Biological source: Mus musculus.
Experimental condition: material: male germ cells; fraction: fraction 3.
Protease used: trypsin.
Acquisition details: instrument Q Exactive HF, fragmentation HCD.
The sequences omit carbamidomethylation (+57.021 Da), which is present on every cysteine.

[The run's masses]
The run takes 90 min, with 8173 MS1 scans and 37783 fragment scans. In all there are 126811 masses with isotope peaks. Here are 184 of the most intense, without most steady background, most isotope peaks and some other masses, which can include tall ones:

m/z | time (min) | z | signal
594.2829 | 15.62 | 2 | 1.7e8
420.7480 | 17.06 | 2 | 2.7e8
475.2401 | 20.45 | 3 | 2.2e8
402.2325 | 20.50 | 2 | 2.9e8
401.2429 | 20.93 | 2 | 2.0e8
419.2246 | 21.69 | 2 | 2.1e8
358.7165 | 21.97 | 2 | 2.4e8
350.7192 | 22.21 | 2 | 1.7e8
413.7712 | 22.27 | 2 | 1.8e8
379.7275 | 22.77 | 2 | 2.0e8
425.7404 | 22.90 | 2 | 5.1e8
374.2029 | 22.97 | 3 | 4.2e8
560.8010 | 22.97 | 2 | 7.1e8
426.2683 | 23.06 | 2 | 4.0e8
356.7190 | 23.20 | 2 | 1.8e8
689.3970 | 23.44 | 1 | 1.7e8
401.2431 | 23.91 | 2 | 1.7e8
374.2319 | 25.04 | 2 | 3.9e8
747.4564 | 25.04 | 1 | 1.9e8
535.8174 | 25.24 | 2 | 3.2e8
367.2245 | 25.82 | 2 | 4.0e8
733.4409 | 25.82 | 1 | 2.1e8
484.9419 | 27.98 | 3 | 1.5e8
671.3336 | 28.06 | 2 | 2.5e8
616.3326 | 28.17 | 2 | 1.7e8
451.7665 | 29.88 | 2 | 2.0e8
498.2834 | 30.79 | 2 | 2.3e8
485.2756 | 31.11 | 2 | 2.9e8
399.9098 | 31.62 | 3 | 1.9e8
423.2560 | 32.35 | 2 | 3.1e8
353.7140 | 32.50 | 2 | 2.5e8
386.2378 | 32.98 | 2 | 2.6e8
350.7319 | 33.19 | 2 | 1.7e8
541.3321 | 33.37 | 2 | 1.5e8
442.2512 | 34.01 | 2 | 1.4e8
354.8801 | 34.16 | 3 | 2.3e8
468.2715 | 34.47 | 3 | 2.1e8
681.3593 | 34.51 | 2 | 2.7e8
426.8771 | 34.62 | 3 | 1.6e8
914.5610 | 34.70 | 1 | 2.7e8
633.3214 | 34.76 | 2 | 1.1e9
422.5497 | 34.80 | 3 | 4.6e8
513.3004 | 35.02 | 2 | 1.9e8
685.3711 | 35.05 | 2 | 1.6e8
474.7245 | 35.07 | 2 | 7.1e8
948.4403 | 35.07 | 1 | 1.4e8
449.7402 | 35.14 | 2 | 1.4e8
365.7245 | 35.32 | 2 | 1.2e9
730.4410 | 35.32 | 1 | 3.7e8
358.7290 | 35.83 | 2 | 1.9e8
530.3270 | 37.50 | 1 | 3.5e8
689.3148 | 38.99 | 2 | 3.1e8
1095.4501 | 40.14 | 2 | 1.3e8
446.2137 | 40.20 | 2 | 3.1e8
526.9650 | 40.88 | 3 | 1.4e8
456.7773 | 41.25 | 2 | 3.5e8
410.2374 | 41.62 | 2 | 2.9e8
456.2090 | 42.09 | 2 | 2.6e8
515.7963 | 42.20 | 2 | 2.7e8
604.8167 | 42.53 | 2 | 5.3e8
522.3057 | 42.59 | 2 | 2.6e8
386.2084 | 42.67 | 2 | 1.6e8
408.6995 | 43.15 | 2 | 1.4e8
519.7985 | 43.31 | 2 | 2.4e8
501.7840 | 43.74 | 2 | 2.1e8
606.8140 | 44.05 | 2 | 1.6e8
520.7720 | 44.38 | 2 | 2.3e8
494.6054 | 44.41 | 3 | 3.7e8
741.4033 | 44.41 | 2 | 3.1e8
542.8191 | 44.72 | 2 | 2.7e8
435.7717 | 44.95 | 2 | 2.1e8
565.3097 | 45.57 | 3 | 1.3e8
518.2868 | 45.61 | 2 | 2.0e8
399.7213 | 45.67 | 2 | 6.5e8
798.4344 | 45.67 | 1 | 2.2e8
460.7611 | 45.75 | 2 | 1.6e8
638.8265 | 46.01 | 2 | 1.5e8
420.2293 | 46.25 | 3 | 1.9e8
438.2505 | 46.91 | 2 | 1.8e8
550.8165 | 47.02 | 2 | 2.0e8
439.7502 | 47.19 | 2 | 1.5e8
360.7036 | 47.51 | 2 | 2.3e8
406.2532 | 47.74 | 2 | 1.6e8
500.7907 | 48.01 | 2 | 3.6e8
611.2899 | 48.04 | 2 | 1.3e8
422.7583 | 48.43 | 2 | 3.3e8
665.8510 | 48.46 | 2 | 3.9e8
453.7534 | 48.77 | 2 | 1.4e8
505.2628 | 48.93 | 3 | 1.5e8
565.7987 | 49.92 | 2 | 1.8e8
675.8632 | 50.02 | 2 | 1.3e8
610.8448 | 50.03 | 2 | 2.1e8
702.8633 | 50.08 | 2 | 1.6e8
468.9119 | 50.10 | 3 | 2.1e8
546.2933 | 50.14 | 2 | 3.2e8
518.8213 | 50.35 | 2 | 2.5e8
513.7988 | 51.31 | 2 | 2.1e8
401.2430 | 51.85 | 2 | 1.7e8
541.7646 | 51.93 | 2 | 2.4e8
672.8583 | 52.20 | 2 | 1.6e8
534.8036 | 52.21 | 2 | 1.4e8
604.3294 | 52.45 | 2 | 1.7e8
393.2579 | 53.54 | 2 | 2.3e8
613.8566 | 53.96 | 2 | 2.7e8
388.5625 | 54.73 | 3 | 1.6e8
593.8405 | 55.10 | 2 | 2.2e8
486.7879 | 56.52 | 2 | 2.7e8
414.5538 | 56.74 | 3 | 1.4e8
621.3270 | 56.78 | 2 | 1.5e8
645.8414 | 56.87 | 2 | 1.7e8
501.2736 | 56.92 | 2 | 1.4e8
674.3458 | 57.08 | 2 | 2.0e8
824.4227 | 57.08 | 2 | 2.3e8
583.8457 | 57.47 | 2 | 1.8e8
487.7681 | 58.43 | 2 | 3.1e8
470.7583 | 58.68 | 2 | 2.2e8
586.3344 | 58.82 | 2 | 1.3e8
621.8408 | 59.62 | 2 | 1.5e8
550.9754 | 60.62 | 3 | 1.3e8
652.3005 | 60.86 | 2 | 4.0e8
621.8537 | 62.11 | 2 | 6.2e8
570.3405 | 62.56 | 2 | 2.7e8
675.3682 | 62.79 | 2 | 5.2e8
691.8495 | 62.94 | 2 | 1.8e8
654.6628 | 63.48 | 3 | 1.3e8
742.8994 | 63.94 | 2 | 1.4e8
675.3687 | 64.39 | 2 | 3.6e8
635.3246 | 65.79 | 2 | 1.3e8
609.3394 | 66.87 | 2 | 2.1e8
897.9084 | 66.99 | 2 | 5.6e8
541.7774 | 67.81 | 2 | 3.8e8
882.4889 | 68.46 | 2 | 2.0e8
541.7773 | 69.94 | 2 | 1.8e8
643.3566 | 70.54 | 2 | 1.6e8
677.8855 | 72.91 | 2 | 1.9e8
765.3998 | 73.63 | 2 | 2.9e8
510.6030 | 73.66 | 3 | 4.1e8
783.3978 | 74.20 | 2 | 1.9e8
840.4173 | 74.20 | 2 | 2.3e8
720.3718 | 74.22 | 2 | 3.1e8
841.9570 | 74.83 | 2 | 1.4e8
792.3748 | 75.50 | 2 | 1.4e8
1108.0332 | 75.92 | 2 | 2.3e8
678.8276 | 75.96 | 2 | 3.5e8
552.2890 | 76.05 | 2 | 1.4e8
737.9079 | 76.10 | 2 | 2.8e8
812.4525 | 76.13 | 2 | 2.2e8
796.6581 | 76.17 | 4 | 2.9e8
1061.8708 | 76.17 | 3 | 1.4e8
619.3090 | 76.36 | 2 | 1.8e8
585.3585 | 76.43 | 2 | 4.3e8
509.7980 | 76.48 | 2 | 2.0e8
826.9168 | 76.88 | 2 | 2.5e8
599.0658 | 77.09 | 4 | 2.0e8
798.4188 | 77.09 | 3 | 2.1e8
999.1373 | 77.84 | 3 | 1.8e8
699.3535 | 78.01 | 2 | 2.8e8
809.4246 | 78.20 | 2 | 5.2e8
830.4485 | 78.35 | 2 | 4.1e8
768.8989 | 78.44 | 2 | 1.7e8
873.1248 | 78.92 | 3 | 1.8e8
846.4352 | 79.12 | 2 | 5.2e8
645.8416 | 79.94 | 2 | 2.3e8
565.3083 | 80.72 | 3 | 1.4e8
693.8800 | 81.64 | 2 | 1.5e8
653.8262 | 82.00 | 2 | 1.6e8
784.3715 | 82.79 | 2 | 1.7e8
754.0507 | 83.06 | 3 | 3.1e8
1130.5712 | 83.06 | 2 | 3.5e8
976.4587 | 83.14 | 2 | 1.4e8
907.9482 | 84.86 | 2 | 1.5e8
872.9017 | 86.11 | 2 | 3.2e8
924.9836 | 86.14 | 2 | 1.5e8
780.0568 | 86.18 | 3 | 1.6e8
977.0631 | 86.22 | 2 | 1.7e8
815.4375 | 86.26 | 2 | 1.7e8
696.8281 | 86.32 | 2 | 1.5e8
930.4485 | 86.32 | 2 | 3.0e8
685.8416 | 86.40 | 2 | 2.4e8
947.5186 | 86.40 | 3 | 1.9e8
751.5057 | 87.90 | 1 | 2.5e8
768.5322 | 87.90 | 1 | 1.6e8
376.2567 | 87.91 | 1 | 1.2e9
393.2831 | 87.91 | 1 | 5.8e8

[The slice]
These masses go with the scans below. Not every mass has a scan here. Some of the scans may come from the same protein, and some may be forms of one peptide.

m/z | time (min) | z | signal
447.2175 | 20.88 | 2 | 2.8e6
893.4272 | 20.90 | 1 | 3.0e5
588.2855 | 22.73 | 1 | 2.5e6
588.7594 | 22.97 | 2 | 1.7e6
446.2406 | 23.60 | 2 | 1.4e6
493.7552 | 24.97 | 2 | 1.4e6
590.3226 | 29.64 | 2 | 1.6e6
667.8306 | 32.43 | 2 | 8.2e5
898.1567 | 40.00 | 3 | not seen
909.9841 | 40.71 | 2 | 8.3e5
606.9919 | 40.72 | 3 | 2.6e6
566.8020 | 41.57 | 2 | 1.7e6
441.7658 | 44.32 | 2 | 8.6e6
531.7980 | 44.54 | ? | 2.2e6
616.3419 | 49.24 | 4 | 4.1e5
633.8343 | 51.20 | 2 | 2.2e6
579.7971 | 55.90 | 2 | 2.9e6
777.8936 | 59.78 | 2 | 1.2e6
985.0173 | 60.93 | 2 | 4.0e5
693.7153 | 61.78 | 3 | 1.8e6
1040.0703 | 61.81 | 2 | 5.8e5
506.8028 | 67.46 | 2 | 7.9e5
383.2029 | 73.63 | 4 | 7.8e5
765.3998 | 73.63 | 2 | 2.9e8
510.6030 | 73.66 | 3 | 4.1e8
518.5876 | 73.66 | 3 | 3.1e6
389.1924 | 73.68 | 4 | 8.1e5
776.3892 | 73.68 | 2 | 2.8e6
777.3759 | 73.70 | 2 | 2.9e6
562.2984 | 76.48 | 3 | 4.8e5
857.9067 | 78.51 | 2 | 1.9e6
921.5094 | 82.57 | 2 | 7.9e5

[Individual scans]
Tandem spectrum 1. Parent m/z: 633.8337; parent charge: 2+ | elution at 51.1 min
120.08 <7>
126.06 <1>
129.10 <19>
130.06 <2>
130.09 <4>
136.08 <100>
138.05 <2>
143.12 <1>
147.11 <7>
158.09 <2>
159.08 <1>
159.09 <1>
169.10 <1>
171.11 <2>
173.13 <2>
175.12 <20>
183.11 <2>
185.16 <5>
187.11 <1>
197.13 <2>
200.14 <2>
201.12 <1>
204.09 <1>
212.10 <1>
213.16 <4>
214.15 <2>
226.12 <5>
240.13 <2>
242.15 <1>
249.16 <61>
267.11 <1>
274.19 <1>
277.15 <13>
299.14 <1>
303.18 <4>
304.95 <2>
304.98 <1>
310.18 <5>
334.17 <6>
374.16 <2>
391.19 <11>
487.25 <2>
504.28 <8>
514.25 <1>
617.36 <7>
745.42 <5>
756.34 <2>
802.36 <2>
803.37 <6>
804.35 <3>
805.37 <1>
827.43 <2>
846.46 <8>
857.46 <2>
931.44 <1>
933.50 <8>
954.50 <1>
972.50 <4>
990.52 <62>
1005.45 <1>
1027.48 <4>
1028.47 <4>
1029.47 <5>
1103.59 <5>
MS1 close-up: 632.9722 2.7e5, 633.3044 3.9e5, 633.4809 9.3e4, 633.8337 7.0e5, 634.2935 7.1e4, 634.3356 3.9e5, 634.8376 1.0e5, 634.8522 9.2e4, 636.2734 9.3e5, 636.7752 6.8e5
Annotation:
imm. Y	136.08
internal LG-CO	143.12
y1-NH3	158.09
internal LG	171.11
internal LS-CO	173.13
y1	175.12
internal LS-H2O	183.11
internal LS	201.12
internal QL-CO	214.15
internal QL	242.15
a2	249.16
b2	277.15
b3	334.17
y3-NH3	374.16
y3	391.19
y4-NH3	487.25
y4	504.28
y5	617.36
y6	745.42
y7	846.46
y8	933.50
y9-H2O	972.50
y9	990.52
y10	1103.59
Interpretation: YLGSTQLLSER
How sure: almost certain, 99%
Source protein: Amyloid-beta A4 precursor protein-binding family A member 2 (Apba2, P98084) (or a close relative)

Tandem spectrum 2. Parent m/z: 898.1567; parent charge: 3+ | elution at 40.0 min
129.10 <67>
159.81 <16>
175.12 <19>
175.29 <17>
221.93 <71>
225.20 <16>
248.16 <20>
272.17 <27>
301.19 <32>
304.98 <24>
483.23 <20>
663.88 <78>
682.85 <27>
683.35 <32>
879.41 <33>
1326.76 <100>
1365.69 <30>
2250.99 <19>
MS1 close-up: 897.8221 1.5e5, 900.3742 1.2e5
Annotation: none made
Interpretation: unassigned

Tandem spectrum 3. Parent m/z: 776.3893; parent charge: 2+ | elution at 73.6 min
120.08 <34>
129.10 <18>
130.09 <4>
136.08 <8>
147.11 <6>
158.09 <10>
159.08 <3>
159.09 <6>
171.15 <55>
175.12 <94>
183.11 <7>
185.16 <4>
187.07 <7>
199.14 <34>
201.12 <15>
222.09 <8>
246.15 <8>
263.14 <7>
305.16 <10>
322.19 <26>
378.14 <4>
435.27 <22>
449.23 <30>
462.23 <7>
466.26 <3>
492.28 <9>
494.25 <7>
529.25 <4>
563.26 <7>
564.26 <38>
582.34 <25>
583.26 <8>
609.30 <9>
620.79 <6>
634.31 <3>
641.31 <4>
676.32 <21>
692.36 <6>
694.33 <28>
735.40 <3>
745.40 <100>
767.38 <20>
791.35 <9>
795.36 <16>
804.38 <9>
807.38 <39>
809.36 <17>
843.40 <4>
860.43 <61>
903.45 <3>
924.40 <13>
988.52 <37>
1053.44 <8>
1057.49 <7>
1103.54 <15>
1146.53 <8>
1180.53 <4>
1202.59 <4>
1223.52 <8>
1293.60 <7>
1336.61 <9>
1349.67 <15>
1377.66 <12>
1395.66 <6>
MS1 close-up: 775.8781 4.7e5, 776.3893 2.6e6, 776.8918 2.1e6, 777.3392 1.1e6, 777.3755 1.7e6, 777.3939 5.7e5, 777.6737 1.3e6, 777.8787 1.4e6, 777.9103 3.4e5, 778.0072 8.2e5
Annotation:
imm. F	120.08
imm. Y	136.08
y1-NH3	158.09
a2	171.15
y1	175.12
b2	199.14
y2-NH3	305.16
y2	322.19
y3	435.27
b4	449.23
b5	564.26
y4	582.34
b6	692.36
y5	745.40
precursor-H2O++	767.38
b7	807.38
y6-NH3	843.40
y6	860.43
y7	988.52
y8	1103.54
y10-NH3	1336.61
a11	1349.67
b11	1377.66
Interpretation: VVLDDKDYFLFR with a sodium ion in place of a proton (+21.982 Da) (unlocalised)
How sure: highly likely, 90%
Source protein: 10 kDa heat shock protein, mitochondrial (Hspe1, Q64433)

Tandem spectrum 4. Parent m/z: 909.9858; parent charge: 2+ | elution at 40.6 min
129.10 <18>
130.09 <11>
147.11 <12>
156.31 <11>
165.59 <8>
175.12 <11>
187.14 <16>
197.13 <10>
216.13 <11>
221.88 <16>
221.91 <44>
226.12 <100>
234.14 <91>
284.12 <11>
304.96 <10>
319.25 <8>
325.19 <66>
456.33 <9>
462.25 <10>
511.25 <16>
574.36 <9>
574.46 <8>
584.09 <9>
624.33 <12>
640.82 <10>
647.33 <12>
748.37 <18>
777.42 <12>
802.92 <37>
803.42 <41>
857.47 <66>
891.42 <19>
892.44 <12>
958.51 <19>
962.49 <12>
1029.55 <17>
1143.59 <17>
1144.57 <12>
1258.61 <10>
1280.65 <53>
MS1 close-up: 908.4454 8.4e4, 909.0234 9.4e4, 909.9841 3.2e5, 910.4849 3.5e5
Annotation:
y1-H2O	129.10
y1-NH3	130.09
y1	147.11
a2	187.14
b2-H2O	197.13
y2-H2O	216.13
internal PQ	226.12
y2	234.14
internal PGE	284.12
internal PQV	325.19
internal PQVH	462.25
internal PGELN	511.25
y5	574.36
internal PGELNI	624.33
y12++	640.82
internal PQVHNA	647.33
y15++	802.92
y15++ isotope	803.42
y8	857.47
y9	958.51
b9	962.49
y10	1029.55
y11	1143.59
y12	1280.65
Interpretation: LTPQVHNATPGELNISK
How sure: almost certain, 99%
Source protein: Histone-lysine N-methyltransferase 2A (Kmt2a, P55200)

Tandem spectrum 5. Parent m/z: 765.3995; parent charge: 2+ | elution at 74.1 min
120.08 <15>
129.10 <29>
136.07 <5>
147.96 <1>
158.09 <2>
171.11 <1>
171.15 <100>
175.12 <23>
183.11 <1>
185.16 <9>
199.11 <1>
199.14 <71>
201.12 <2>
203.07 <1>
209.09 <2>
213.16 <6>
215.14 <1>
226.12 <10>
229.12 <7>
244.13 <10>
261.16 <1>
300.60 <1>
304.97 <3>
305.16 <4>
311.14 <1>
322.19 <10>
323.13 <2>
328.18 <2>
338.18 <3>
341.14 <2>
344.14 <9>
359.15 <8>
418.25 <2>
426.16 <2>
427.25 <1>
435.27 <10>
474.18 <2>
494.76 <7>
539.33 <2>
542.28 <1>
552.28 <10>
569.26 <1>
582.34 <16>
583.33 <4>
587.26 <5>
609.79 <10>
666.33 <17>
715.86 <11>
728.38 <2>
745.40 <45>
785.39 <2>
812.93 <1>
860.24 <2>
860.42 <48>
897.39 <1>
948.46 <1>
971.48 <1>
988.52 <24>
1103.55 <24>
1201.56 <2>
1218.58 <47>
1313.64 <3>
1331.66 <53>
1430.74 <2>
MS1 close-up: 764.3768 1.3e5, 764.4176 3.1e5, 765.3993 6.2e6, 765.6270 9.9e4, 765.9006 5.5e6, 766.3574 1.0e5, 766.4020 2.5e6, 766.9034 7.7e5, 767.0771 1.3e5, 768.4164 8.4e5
Against scan 3, this peptide measures about 21.98 Da lighter. Recurring here: that scan's y1, y2, y3, y4, y5, y6, y7 and y8. Shifted by that mass: that scan's b4 to 427.25, b5 to 542.28, b7 to 785.39.
Annotation:
imm. F	120.08
imm. Y	136.07
y1-NH3	158.09
a2	171.15
y1	175.12
internal VL-CO	185.16
b2	199.14
internal LD-CO	201.12
internal VL	213.16
internal LD	229.12
internal DK	244.13
internal FL	261.16
y2-NH3	305.16
internal YF	311.14
y2	322.19
internal VLD	328.18
internal LDD	344.14
internal DDK	359.15
y3-NH3	418.25
b4	427.25
y3	435.27
internal DDKD	474.18
y7++	494.76
b5	542.28
y8++	552.28
y4	582.34
y9++	609.79
y10++	666.33
y11++	715.86
y5-NH3	728.38
y5	745.40
b7	785.39
y6	860.42
b8	948.46
y7-NH3	971.48
y7	988.52
y8	1103.55
y9-NH3	1201.56
y9	1218.58
y10-H2O	1313.64
y10	1331.66
y11	1430.74
Interpretation: VVLDDKDYFLFR
How sure: almost certain, 99%
Source protein: 10 kDa heat shock protein, mitochondrial (Hspe1, Q64433)

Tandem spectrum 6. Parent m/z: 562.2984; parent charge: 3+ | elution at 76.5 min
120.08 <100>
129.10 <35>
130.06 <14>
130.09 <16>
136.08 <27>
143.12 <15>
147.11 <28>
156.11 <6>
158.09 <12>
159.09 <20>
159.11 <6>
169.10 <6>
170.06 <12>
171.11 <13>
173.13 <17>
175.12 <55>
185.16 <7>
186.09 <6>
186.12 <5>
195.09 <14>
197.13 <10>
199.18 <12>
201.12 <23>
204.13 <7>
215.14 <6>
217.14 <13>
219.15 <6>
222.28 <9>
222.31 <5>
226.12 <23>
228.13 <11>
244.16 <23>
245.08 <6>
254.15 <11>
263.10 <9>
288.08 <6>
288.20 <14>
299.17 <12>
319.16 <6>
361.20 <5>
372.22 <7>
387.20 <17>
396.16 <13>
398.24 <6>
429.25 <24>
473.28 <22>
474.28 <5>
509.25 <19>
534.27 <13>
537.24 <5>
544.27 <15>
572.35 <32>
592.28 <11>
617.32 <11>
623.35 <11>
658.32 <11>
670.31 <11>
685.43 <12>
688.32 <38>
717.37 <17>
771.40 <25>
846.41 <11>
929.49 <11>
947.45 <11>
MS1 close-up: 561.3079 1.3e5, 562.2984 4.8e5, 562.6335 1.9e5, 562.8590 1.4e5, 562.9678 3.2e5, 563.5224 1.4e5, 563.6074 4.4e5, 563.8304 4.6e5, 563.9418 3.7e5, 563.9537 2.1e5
Annotation:
imm. F	120.08
y1-H2O	129.10
y1-NH3	130.09
y1	147.11
internal PVG	254.15
y3	372.22
y4	429.25
y5	544.27
y7-H2O	670.31
y7	688.32
b8	771.40
Interpretation: LPVGGFAELIGSN[+0.9840]GPQK
How sure: highly likely, 90%
Source protein: NEDD4-like E3 ubiquitin-protein ligase WWP2 (Wwp2, Q9DBH0)

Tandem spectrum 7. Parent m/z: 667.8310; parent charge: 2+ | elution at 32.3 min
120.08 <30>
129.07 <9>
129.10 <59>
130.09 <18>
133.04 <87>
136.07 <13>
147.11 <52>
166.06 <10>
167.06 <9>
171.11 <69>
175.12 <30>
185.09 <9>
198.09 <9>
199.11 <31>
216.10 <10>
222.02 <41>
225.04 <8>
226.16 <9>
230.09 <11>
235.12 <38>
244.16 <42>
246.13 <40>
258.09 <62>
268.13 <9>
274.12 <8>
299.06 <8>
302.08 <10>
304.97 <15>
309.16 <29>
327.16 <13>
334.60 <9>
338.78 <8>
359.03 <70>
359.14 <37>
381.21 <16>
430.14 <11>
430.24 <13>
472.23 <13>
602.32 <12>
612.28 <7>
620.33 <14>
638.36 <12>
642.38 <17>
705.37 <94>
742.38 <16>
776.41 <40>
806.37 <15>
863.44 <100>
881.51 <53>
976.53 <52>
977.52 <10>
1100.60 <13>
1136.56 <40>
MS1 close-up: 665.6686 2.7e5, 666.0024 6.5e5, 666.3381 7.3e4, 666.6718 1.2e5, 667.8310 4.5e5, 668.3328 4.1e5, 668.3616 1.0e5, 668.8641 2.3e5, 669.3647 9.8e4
Annotation:
y1-H2O	129.10
y1-NH3	130.09
imm. C(cam)	133.04
y1	147.11
a2	171.11
b2	199.11
b3	359.14
b4	472.23
b6-H2O	612.28
y7	705.37
y8	776.41
y9	863.44
y10	976.53
y11	1136.56
Interpretation: TPCLSAPSSSTVK
How sure: almost certain, 99%
Source protein: Histone-lysine N-methyltransferase 2A (Kmt2a, P55200)

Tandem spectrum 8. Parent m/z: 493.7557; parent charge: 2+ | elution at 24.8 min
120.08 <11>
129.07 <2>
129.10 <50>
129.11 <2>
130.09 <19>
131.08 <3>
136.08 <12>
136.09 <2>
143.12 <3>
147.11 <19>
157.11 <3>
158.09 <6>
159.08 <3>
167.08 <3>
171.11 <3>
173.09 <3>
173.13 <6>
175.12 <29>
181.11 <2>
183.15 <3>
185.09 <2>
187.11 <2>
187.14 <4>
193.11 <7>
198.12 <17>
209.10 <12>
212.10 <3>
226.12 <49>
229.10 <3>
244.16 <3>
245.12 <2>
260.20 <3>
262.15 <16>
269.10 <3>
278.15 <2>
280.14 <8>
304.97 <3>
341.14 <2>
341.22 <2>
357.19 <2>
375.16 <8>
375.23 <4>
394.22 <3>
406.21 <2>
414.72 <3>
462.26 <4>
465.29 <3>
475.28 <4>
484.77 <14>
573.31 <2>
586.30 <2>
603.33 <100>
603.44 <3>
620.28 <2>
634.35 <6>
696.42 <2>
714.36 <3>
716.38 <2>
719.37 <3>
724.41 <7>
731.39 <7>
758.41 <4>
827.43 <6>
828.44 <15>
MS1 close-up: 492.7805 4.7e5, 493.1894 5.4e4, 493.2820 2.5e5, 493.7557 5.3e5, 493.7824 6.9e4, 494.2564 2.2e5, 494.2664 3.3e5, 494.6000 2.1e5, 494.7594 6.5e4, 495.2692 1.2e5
Annotation:
imm. R	129.11
a2	131.08
y1-H2O	157.11
y1-NH3	158.09
b2	159.08
y1	175.12
y2-NH3	245.12
y2	262.15
y6-H2O++	357.19
y3	375.23
y7-NH3++	406.21
y7++	414.72
y5-NH3	586.30
y5	603.33
y6-NH3	714.36
y6	731.39
y7	828.44
Interpretation: ASPQPMISR
How sure: almost certain, 99%
Source protein: SLAIN motif-containing protein 2 (Slain2, Q8CI08)

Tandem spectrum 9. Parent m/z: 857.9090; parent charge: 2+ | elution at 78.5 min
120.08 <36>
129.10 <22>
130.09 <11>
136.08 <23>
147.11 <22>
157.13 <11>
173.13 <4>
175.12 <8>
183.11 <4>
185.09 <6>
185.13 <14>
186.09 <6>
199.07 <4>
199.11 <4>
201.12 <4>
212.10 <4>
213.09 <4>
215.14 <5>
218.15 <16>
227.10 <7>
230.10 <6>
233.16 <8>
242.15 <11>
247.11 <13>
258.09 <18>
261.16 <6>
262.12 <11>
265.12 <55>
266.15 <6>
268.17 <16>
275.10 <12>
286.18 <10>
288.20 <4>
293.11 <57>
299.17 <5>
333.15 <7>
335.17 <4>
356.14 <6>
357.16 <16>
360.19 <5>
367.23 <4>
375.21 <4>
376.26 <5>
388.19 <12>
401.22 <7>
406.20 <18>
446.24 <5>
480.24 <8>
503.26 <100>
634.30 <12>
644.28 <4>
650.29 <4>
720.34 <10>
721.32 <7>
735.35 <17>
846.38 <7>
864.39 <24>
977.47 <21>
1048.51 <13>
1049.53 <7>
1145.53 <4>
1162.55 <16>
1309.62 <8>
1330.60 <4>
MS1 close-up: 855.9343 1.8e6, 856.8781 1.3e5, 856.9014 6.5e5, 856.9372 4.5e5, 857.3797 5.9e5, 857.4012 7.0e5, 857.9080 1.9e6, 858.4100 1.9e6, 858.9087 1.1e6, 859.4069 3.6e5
Annotation:
imm. F	120.08
y1-H2O	129.10
y1-NH3	130.09
imm. Y	136.08
y1	147.11
internal AI-CO	157.13
internal AI	185.13
internal NA	186.09
internal PC-CO	230.10
internal LF-CO	233.16
internal PC	258.09
internal LF	261.16
internal FN	262.12
a2	265.12
b2-H2O	275.10
b2	293.11
internal NAI	299.17
internal FNA	333.15
internal PCV	357.16
b3-H2O	388.19
b3	406.20
internal LFNA	446.24
y4	503.26
y5	634.30
b6-H2O	720.34
b6-NH3	721.32
y6	735.35
y7-H2O	846.38
y7	864.39
y8	977.47
y9	1048.51
y10-NH3	1145.53
y10	1162.55
b11	1309.62
Interpretation: EYLFNAIETMPCVK
How sure: almost certain, 99%
Source protein: Ribonucleoside-diphosphate reductase subunit M2 (Rrm2, P11157)

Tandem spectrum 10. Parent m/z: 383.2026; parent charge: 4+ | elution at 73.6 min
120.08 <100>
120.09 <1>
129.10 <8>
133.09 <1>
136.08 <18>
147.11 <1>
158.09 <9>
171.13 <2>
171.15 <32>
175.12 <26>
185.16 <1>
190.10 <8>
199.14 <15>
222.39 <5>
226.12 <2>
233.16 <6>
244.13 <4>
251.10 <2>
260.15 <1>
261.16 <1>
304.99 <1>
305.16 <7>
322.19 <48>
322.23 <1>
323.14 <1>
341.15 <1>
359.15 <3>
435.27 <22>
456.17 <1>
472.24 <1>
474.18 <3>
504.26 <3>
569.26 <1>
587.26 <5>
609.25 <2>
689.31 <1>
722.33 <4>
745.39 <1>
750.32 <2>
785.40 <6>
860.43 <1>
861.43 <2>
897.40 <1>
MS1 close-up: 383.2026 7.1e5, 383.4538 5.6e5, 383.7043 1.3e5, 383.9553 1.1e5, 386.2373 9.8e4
The same neutral mass as scan 5, in a different charge state and at about the same time. Shared peaks include scan 5's b2, b7, y1, y2, y3, y5 and y6.
Annotation:
imm. F	120.08
imm. Y	136.08
y1-NH3	158.09
a2	171.15
y1	175.12
b2	199.14
internal FL-CO	233.16
internal DK	244.13
internal FL	261.16
y2-NH3	305.16
y2	322.19
internal DDK	359.15
y3	435.27
internal LDDK	472.24
internal DDKD	474.18
y5	745.39
b7	785.40
y6	860.43
Interpretation: VVLDDKDYFLFR
How sure: almost certain, 99%
Source protein: 10 kDa heat shock protein, mitochondrial (Hspe1, Q64433)

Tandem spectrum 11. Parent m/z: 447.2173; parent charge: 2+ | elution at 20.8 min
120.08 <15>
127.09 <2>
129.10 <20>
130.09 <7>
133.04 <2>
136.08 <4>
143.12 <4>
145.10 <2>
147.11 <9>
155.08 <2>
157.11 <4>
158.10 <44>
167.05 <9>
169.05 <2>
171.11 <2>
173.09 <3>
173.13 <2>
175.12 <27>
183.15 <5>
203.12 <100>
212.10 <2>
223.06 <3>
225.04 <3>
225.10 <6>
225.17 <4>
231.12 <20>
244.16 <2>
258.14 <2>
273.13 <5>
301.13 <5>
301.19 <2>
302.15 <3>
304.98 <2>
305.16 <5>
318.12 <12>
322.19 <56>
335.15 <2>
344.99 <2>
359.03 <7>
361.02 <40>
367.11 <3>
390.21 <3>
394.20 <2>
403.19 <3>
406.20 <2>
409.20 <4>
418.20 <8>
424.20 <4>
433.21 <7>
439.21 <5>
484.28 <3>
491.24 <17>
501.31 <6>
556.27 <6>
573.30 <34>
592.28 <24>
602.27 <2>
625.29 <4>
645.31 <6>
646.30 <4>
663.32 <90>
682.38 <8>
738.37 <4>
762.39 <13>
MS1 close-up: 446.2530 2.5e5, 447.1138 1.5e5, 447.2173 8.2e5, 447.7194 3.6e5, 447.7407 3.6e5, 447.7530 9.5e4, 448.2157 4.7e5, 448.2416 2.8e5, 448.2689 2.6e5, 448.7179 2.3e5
Annotation:
imm. C(cam)	133.04
internal VA-CO	143.12
internal AT-CO	145.10
internal AT-H2O	155.08
y1-H2O	157.11
internal VA	171.11
internal AT	173.09
y1	175.12
a2	203.12
b2	231.12
internal TGV	258.14
b3	302.15
y2-NH3	318.12
y2	335.15
y4	491.24
y5	592.28
y6-H2O	645.31
y6	663.32
y7	762.39
Interpretation: MVATGVCR
How sure: almost certain, 99%
Source protein: Alcohol dehydrogenase 1 (Adh1, P00329)

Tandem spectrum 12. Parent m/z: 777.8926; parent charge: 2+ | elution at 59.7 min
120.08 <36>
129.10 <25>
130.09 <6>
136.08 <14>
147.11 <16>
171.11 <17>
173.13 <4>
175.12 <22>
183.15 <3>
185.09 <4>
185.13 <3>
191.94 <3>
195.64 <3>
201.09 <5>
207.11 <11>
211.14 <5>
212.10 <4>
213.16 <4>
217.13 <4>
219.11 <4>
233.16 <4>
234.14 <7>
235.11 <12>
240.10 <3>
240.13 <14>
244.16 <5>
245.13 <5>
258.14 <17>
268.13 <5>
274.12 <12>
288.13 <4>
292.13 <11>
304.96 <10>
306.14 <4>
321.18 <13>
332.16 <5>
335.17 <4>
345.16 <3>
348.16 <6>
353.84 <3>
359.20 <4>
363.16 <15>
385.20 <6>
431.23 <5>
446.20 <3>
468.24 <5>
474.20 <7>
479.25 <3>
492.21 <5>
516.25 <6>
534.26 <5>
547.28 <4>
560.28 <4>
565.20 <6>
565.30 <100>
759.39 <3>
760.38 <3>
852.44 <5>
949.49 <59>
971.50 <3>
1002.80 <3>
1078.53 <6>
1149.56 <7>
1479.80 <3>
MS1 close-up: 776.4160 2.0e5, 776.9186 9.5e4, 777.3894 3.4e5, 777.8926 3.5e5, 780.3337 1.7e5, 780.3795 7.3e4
Annotation:
imm. F	120.08
y1-H2O	129.10
y1-NH3	130.09
y1	147.11
b2	171.11
internal PS	185.09
internal AE	201.09
internal SF-CO	207.11
internal PF-CO	217.13
internal FA	219.11
y2	234.14
internal SF	235.11
b3-H2O	240.13
internal PF	245.13
b3	258.14
internal GSF-H2O	274.12
internal SFA-H2O	288.13
internal GSF	292.13
internal SFA	306.14
y3	321.18
internal PFS	332.16
internal FAE	348.16
internal GSFA	363.16
internal PSTV	385.20
internal VPFS	431.23
y4	468.24
y5-H2O	547.28
y5	565.30
y8	852.44
y9	949.49
y10	1078.53
y11	1149.56
Interpretation: IGSFAEPSTVPFSSK as its M+1 isotope
How sure: almost certain, 99%
Source protein: Histone-lysine N-methyltransferase 2A (Kmt2a, P55200)

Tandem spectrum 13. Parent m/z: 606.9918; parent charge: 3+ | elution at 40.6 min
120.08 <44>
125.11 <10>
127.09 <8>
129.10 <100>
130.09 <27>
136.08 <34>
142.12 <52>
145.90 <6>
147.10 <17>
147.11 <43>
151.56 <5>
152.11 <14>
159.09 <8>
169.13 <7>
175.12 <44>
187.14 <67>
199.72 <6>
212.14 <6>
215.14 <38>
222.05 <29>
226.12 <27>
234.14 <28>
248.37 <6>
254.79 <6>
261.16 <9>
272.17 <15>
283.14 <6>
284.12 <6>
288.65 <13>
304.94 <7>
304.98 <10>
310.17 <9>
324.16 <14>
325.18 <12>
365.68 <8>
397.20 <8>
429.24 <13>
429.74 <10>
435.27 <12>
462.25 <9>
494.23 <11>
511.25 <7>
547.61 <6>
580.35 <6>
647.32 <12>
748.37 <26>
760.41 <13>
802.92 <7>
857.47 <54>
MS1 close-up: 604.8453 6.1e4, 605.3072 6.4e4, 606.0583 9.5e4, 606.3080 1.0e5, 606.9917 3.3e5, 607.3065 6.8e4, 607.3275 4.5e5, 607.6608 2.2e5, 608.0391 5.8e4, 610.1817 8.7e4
The same neutral mass as scan 4, in a different charge state and at about the same time. Shared peaks include that scan's y1, y2, y8 and y15++.
Annotation:
y1-H2O	129.10
y1-NH3	130.09
y1	147.11
a2	187.14
b2	215.14
y2	234.14
internal PGE	284.12
internal PQV	325.18
internal PGEL	397.20
y8++	429.24
internal PQVH	462.25
internal PGELN	511.25
internal PQVHNA	647.32
y7	760.41
y15++	802.92
y8	857.47
Interpretation: LTPQVHNATPGELNISK
How sure: highly likely, 90%
Source protein: Histone-lysine N-methyltransferase 2A (Kmt2a, P55200)

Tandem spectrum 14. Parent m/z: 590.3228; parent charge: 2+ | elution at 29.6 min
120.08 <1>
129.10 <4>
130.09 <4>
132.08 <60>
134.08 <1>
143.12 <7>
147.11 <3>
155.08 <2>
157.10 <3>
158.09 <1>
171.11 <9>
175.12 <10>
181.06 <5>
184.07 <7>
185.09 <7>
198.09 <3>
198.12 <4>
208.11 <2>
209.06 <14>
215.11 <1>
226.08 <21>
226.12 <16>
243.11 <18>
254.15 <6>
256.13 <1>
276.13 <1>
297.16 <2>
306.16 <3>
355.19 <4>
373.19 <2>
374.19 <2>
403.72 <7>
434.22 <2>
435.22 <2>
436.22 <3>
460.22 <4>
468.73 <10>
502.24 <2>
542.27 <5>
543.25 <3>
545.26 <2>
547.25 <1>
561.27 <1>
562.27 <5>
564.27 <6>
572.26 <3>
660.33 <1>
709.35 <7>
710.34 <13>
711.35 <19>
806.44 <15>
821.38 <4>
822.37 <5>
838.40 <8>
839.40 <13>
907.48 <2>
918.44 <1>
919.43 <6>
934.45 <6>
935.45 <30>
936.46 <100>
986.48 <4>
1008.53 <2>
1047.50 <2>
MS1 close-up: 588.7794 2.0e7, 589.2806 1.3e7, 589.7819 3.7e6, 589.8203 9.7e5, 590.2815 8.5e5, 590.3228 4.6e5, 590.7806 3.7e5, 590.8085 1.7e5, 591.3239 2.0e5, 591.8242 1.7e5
Annotation: none made
Interpretation: unidentified

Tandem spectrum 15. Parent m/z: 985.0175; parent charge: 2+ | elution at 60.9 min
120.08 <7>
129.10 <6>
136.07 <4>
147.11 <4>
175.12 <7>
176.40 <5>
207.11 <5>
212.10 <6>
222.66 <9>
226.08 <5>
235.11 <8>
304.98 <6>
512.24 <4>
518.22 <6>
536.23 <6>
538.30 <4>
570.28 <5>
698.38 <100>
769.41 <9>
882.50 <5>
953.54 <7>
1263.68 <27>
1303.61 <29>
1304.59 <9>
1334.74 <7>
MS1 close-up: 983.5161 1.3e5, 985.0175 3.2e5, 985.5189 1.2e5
Annotation:
imm. F	120.08
y1-H2O	129.10
y1	147.11
a2	207.11
internal PN	212.10
b2	235.11
b5-H2O	518.22
b5	536.23
y6	698.38
y7	769.41
y8	882.50
y9	953.54
y13	1334.74
Interpretation: SFETAVAPNVALAPPTQQK
How sure: highly likely, 90%
Source protein: Ski oncogene (Ski, B1AUF1)

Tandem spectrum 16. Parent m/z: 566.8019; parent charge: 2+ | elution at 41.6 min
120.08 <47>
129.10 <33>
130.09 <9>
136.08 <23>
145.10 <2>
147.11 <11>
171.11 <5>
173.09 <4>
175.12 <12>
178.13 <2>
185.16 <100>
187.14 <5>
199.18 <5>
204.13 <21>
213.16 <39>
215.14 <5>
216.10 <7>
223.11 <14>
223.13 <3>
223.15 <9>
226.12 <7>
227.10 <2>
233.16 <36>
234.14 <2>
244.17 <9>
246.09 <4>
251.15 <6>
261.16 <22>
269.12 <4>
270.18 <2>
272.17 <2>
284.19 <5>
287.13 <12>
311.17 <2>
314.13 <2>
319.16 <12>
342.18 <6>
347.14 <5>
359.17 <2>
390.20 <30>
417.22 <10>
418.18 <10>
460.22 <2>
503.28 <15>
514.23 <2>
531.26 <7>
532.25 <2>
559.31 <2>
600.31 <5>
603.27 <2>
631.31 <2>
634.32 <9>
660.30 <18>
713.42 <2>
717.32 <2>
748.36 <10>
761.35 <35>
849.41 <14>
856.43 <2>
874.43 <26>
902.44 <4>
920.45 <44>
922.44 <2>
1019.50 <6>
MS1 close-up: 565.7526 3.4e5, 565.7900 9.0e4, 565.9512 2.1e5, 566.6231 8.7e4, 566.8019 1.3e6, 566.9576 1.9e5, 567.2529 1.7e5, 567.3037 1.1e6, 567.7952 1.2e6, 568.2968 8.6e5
Annotation:
y1-H2O	129.10
y1-NH3	130.09
internal AT-CO	145.10
y1	147.11
internal VA	171.11
internal AT	173.09
a2	185.16
y2	204.13
b2	213.16
internal TN	216.10
internal NM	246.09
internal ATN-H2O	269.12
b3	284.19
internal ATN	287.13
y3	319.16
internal TNM	347.14
y4	390.20
internal ATNM	418.18
internal TNMI	460.22
y5	503.28
y6	634.32
y7	748.36
y8	849.41
y9-H2O	902.44
y9	920.45
Interpretation: LVATNMIAN[+0.9840]GK
How sure: almost certain, 99%
Source protein: WD repeat-containing protein 11 (Wdr11, Q8K1X1)

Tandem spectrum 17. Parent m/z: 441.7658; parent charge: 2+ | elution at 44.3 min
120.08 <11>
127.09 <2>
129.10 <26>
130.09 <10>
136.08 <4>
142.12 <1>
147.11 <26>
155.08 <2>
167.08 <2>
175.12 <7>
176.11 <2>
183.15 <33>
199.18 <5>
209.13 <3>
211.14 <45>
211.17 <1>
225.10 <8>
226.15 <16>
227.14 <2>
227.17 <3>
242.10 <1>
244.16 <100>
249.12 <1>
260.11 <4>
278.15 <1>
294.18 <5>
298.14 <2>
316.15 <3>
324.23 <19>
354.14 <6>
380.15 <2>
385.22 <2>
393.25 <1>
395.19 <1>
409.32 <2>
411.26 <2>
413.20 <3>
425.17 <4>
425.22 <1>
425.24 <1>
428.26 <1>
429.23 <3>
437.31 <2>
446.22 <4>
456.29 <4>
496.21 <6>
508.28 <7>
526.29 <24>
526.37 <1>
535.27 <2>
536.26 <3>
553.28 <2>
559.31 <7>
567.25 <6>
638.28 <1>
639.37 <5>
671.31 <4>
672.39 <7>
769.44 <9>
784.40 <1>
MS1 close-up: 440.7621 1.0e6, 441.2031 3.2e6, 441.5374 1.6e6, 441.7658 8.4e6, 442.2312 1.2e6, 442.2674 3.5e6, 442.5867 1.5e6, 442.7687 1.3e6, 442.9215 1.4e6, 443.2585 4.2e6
Annotation:
y1-H2O	129.10
y1-NH3	130.09
y1	147.11
y2-H2O	226.15
y2-NH3	227.14
y2	244.16
b3-H2O	298.14
b3	316.15
internal PLL	324.23
b4-H2O	395.19
internal SPLL	411.26
b4	413.20
b5-H2O	508.28
b5	526.29
b6	639.37
Interpretation: EVSPLLPK
How sure: about even, 60%
Alternative assignments: something else (about even, 40%)

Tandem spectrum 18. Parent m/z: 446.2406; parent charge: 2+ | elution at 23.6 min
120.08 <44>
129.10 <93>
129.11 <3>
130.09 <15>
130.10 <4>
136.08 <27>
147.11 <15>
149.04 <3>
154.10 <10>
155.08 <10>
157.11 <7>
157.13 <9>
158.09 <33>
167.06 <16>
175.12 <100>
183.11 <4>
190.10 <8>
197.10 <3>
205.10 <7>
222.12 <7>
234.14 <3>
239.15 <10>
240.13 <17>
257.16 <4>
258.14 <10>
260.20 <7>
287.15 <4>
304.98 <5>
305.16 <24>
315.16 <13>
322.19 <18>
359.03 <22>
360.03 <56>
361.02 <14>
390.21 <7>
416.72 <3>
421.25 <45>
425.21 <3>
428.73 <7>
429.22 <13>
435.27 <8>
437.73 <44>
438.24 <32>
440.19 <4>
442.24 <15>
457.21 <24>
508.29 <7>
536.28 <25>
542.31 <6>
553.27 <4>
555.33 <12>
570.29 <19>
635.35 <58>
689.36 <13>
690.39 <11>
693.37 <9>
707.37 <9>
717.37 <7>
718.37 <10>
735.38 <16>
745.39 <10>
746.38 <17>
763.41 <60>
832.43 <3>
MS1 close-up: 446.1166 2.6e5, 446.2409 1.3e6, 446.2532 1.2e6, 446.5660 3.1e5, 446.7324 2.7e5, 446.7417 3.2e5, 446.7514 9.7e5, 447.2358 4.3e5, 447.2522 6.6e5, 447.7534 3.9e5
Annotation:
imm. F	120.08
a1	129.11
y1-H2O	157.11
y1-NH3	158.09
y1	175.12
b2-NH3	197.10
y2-NH3	305.16
y2	322.19
a4	429.22
y3	435.27
precursor-NH3++	437.73
b4-NH3	440.19
b4	457.21
a5	542.31
b5-NH3	553.27
b5	570.29
b6	717.37
y6	735.38
Interpretation: RGNELFR
How sure: almost certain, 98%
Source protein: Sperm-associated antigen 1 (Spag1, Q80ZX8)

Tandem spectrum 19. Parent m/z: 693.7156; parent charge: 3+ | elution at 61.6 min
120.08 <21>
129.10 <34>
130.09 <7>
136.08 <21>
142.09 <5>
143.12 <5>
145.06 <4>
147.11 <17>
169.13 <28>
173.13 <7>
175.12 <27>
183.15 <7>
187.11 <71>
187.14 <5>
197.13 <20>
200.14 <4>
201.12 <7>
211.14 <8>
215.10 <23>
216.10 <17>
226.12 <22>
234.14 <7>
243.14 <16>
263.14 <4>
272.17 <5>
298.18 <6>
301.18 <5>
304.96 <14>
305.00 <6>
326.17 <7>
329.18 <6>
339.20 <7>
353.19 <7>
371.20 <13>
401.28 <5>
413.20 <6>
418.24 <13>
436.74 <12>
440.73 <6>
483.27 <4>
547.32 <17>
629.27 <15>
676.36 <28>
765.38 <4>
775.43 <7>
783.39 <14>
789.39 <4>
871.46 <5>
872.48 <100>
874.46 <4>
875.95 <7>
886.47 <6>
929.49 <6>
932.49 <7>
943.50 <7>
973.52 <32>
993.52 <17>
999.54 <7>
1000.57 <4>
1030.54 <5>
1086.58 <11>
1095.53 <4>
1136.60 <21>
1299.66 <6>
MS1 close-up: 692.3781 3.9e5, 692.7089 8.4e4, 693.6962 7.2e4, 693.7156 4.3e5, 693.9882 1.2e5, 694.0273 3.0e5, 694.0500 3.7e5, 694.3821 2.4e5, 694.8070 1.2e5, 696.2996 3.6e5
Annotation:
y1	175.12
b2-NH3	226.12
b2	243.14
internal PVT	298.18
b6-NH3++	326.17
b3-H2O	353.19
b3	371.20
internal PVTD	413.20
y8++	436.74
b8++	440.73
y5	547.32
y6	676.36
b7-H2O	765.38
y7	775.43
b7	783.39
y8	872.48
y9	973.52
b9	993.52
Interpretation: NKQPVTDPLLTPVETASIR
How sure: almost certain, 99%
Source protein: U3 small nucleolar RNA-associated protein 14 homolog B (Utp14b, Q6EJB6)
Looks chimeric with: DVLGSGIHYHLQNNELLR/3 at m/z 693.36, with b2 215.10, y3 401.28, y7 886.47, y9 1136.60, y10 1299.66

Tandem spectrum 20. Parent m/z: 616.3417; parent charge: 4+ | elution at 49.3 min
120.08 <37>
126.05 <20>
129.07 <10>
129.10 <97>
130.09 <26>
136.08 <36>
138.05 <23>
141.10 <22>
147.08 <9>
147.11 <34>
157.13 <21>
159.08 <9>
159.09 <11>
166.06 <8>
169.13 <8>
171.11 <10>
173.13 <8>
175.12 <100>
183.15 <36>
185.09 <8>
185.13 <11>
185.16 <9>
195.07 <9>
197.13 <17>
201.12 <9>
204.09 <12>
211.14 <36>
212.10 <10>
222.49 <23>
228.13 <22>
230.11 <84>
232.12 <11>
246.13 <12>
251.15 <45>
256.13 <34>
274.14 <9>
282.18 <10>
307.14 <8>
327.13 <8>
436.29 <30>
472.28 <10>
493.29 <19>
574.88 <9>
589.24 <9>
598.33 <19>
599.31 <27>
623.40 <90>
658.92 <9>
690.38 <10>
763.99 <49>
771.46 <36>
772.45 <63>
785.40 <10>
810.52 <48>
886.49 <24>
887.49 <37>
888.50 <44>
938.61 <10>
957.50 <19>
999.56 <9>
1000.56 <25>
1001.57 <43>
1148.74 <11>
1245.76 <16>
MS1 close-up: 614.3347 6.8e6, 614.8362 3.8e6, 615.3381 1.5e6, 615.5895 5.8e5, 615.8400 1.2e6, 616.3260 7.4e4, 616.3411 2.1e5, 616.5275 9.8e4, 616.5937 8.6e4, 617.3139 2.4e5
Annotation:
a2	147.08
y1	175.12
y4-NH3++	228.13
b3-H2O	256.13
b3	274.14
internal PLA	282.18
internal PPIK	436.29
y4	472.28
y10++	574.88
y11++	623.40
y12++	658.92
y14++	763.99
y7	810.52
y8	938.61
y10	1148.74
Interpretation: SSVAGSEDAEPLAPPIKPIKPVTR as its M+3 isotope
How sure: highly likely, 90%
Source protein: Histone-lysine N-methyltransferase 2A (Kmt2a, P55200)

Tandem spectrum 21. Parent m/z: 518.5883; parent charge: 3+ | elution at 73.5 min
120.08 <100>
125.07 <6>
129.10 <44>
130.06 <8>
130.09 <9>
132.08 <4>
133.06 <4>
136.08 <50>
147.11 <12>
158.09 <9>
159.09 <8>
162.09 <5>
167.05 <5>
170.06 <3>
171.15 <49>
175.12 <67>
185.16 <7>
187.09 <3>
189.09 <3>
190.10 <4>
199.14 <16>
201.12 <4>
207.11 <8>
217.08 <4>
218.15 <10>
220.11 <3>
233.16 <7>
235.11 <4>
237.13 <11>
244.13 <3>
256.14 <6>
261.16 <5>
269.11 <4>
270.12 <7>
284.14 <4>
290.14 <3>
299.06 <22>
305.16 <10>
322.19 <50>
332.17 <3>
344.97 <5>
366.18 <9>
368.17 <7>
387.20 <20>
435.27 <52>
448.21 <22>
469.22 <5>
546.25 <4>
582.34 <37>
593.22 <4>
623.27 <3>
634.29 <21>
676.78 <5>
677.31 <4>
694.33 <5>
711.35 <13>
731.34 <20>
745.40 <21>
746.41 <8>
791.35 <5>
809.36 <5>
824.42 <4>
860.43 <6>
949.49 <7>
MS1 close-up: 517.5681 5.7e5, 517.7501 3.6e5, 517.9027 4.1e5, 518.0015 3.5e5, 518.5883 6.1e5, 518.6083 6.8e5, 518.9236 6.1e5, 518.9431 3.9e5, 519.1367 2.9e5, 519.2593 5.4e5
Against scan 5, this peptide measures about 23.96 Da heavier. Recurring here: that scan's b2, y1, y2, y3, y4, y5 and y6. Moved by the same mass: that scan's b7 to 809.36.
Annotation:
imm. F	120.08
imm. Y	136.08
y1-NH3	158.09
a2	171.15
y1	175.12
b2	199.14
internal FL-CO	233.16
internal DK	244.13
internal FL	261.16
y2-NH3	305.16
y2	322.19
y3	435.27
y4	582.34
b6-NH3	677.31
b6	694.33
y5	745.40
b7-H2O	791.35
b7	809.36
y6	860.43
Interpretation: VVLDDKDYFLFR with an aluminium ion in place of three protons (+23.958 Da) (unlocalised)
How sure: highly likely, 90%
Source protein: 10 kDa heat shock protein, mitochondrial (Hspe1, Q64433)

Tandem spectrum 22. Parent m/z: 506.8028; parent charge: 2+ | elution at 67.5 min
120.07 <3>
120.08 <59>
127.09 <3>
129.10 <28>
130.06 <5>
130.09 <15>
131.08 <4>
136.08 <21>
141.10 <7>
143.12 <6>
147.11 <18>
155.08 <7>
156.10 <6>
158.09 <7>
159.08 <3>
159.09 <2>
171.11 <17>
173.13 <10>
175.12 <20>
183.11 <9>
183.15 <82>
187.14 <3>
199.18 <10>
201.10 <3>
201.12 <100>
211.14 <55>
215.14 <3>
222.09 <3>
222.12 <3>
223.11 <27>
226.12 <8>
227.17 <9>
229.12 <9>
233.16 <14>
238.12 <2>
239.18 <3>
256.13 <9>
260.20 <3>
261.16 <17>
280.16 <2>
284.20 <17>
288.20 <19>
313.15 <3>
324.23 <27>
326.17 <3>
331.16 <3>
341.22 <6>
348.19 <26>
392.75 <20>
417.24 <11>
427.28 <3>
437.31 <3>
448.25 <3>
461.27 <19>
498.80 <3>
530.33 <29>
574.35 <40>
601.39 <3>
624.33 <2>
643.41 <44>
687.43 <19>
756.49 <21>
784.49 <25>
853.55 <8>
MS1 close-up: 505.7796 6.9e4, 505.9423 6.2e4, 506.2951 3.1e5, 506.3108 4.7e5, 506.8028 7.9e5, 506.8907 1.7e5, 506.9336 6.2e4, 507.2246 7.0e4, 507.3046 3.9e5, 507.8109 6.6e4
Annotation:
y1-H2O	129.10
y1-NH3	130.09
y1	147.11
a2	201.12
b2	229.12
y2	261.16
internal LPL	324.23
b3	326.17
y3-NH3	331.16
y3	348.19
y7++	392.75
internal LPLL	437.31
y4	461.27
y5	574.35
y6	687.43
y7	784.49
Interpretation: DLPLLLSNK
How sure: more likely than not, 65%
Alternative assignments: DIPLILSNK (less likely, 30%)
Mass alone cannot separate the I and L versions.
Source protein: Sperm-associated antigen 1 (Spag1, Q80ZX8)

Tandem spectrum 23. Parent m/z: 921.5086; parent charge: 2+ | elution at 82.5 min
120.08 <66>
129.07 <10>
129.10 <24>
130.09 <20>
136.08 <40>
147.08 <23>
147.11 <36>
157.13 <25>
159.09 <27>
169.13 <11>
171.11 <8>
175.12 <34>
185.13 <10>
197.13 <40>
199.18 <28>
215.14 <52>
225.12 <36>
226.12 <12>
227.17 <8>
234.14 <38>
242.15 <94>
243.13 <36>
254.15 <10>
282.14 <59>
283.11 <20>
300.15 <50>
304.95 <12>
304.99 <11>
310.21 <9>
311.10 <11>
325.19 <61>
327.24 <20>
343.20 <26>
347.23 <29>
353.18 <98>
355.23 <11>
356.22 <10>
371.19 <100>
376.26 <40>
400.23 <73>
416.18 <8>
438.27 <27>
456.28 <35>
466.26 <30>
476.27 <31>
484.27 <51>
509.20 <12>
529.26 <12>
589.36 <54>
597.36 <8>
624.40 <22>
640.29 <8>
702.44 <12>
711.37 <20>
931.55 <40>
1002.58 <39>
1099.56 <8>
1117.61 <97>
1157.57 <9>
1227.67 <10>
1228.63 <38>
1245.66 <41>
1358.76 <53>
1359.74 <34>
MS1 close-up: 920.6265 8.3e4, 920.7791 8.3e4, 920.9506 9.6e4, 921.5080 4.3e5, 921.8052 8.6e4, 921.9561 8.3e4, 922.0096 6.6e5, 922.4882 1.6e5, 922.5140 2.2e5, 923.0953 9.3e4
Annotation:
internal GA	129.07
y1-H2O	129.10
y1-NH3	130.09
y1	147.11
internal AI-CO	157.13
internal IG	171.11
internal AI	185.13
internal IL-CO	199.18
a2	215.14
b2-H2O	225.12
internal IL	227.17
y2	234.14
internal LQ	242.15
b2	243.13
b3-H2O	282.14
b3	300.15
a4	343.20
y3	347.23
b4-H2O	353.18
internal ILQ	355.23
internal ILE	356.22
b4	371.19
a5	456.28
b5-H2O	466.26
y4	476.27
b5	484.27
y5	589.36
b6	597.36
y6	702.44
y9	931.55
y10	1002.58
y11	1117.61
y12-H2O	1227.67
y12-NH3	1228.63
y12	1245.66
y13	1358.76
Interpretation: EIGAILQN[+0.9840]AGTAILELSK
How sure: almost certain, 99%
Source protein: Mediator of RNA polymerase II transcription subunit 11 (Med11, Q9D8C6)

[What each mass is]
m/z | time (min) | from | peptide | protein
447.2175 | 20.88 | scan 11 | MVATGVCR | Adh1
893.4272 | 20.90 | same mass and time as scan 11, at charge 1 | MVATGVCR | Adh1
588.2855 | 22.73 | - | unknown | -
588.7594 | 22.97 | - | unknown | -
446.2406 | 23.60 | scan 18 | RGNELFR | Spag1
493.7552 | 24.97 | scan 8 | ASPQPMISR | Slain2
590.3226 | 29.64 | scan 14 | unknown | -
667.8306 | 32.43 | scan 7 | TPCLSAPSSSTVK | Kmt2a
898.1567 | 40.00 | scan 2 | unknown | -
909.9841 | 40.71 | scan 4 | LTPQVHNATPGELNISK | Kmt2a
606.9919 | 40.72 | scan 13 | LTPQVHNATPGELNISK | Kmt2a
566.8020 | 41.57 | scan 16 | LVATNMIAN[+0.9840]GK | Wdr11
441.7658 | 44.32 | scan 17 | EVSPLLPK (uncertain) | -
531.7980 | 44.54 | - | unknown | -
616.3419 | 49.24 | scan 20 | SSVAGSEDAEPLAPPIKPIKPVTR as its M+3 isotope | Kmt2a
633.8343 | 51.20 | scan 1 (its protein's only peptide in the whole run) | YLGSTQLLSER | Apba2 (or a close relative) (rests on one peptide)
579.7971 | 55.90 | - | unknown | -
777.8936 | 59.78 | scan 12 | IGSFAEPSTVPFSSK as its M+1 isotope | Kmt2a
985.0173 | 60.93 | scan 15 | SFETAVAPNVALAPPTQQK | Ski
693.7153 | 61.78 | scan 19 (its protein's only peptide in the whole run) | NKQPVTDPLLTPVETASIR | Utp14b (rests on one peptide)
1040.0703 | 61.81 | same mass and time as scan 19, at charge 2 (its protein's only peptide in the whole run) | NKQPVTDPLLTPVETASIR | Utp14b (rests on one peptide)
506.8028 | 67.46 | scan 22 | DLPLLLSNK (I or L uncertain) | Spag1
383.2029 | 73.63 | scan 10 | VVLDDKDYFLFR | Hspe1
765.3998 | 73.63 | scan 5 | VVLDDKDYFLFR | Hspe1
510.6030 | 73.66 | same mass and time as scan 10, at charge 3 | VVLDDKDYFLFR | Hspe1
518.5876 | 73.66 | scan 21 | VVLDDKDYFLFR plus an aluminium ion in place of three protons (+23.958 Da), site not determined | Hspe1
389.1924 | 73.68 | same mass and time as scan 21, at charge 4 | VVLDDKDYFLFR with an aluminium ion in place of three protons (+23.958 Da); the site is not settled | Hspe1
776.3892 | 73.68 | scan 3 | VVLDDKDYFLFR, carrying a sodium ion in place of a proton (+21.982 Da) at an undetermined site | Hspe1
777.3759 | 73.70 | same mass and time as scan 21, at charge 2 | VVLDDKDYFLFR with an aluminium ion in place of three protons (+23.958 Da) (unlocalised) | Hspe1
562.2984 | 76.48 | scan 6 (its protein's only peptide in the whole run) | LPVGGFAELIGSN[+0.9840]GPQK | Wwp2 (rests on one peptide)
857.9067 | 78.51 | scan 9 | EYLFNAIETMPCVK | Rrm2
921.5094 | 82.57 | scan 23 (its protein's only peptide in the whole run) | EIGAILQN[+0.9840]AGTAILELSK | Med11 (rests on one peptide)

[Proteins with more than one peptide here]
- Scans 4, 7, 12, 13 and 20: 4 peptides of Histone-lysine N-methyltransferase 2A (Kmt2a, P55200). These scans cover residues 985-997, 1111-1134 and 2329-2360 of its 3966 residues.
- Scans 18 and 22: 2 peptides of Sperm-associated antigen 1 (Spag1, Q80ZX8). These scans cover residues 436-442 and 811-819 of its 901 residues.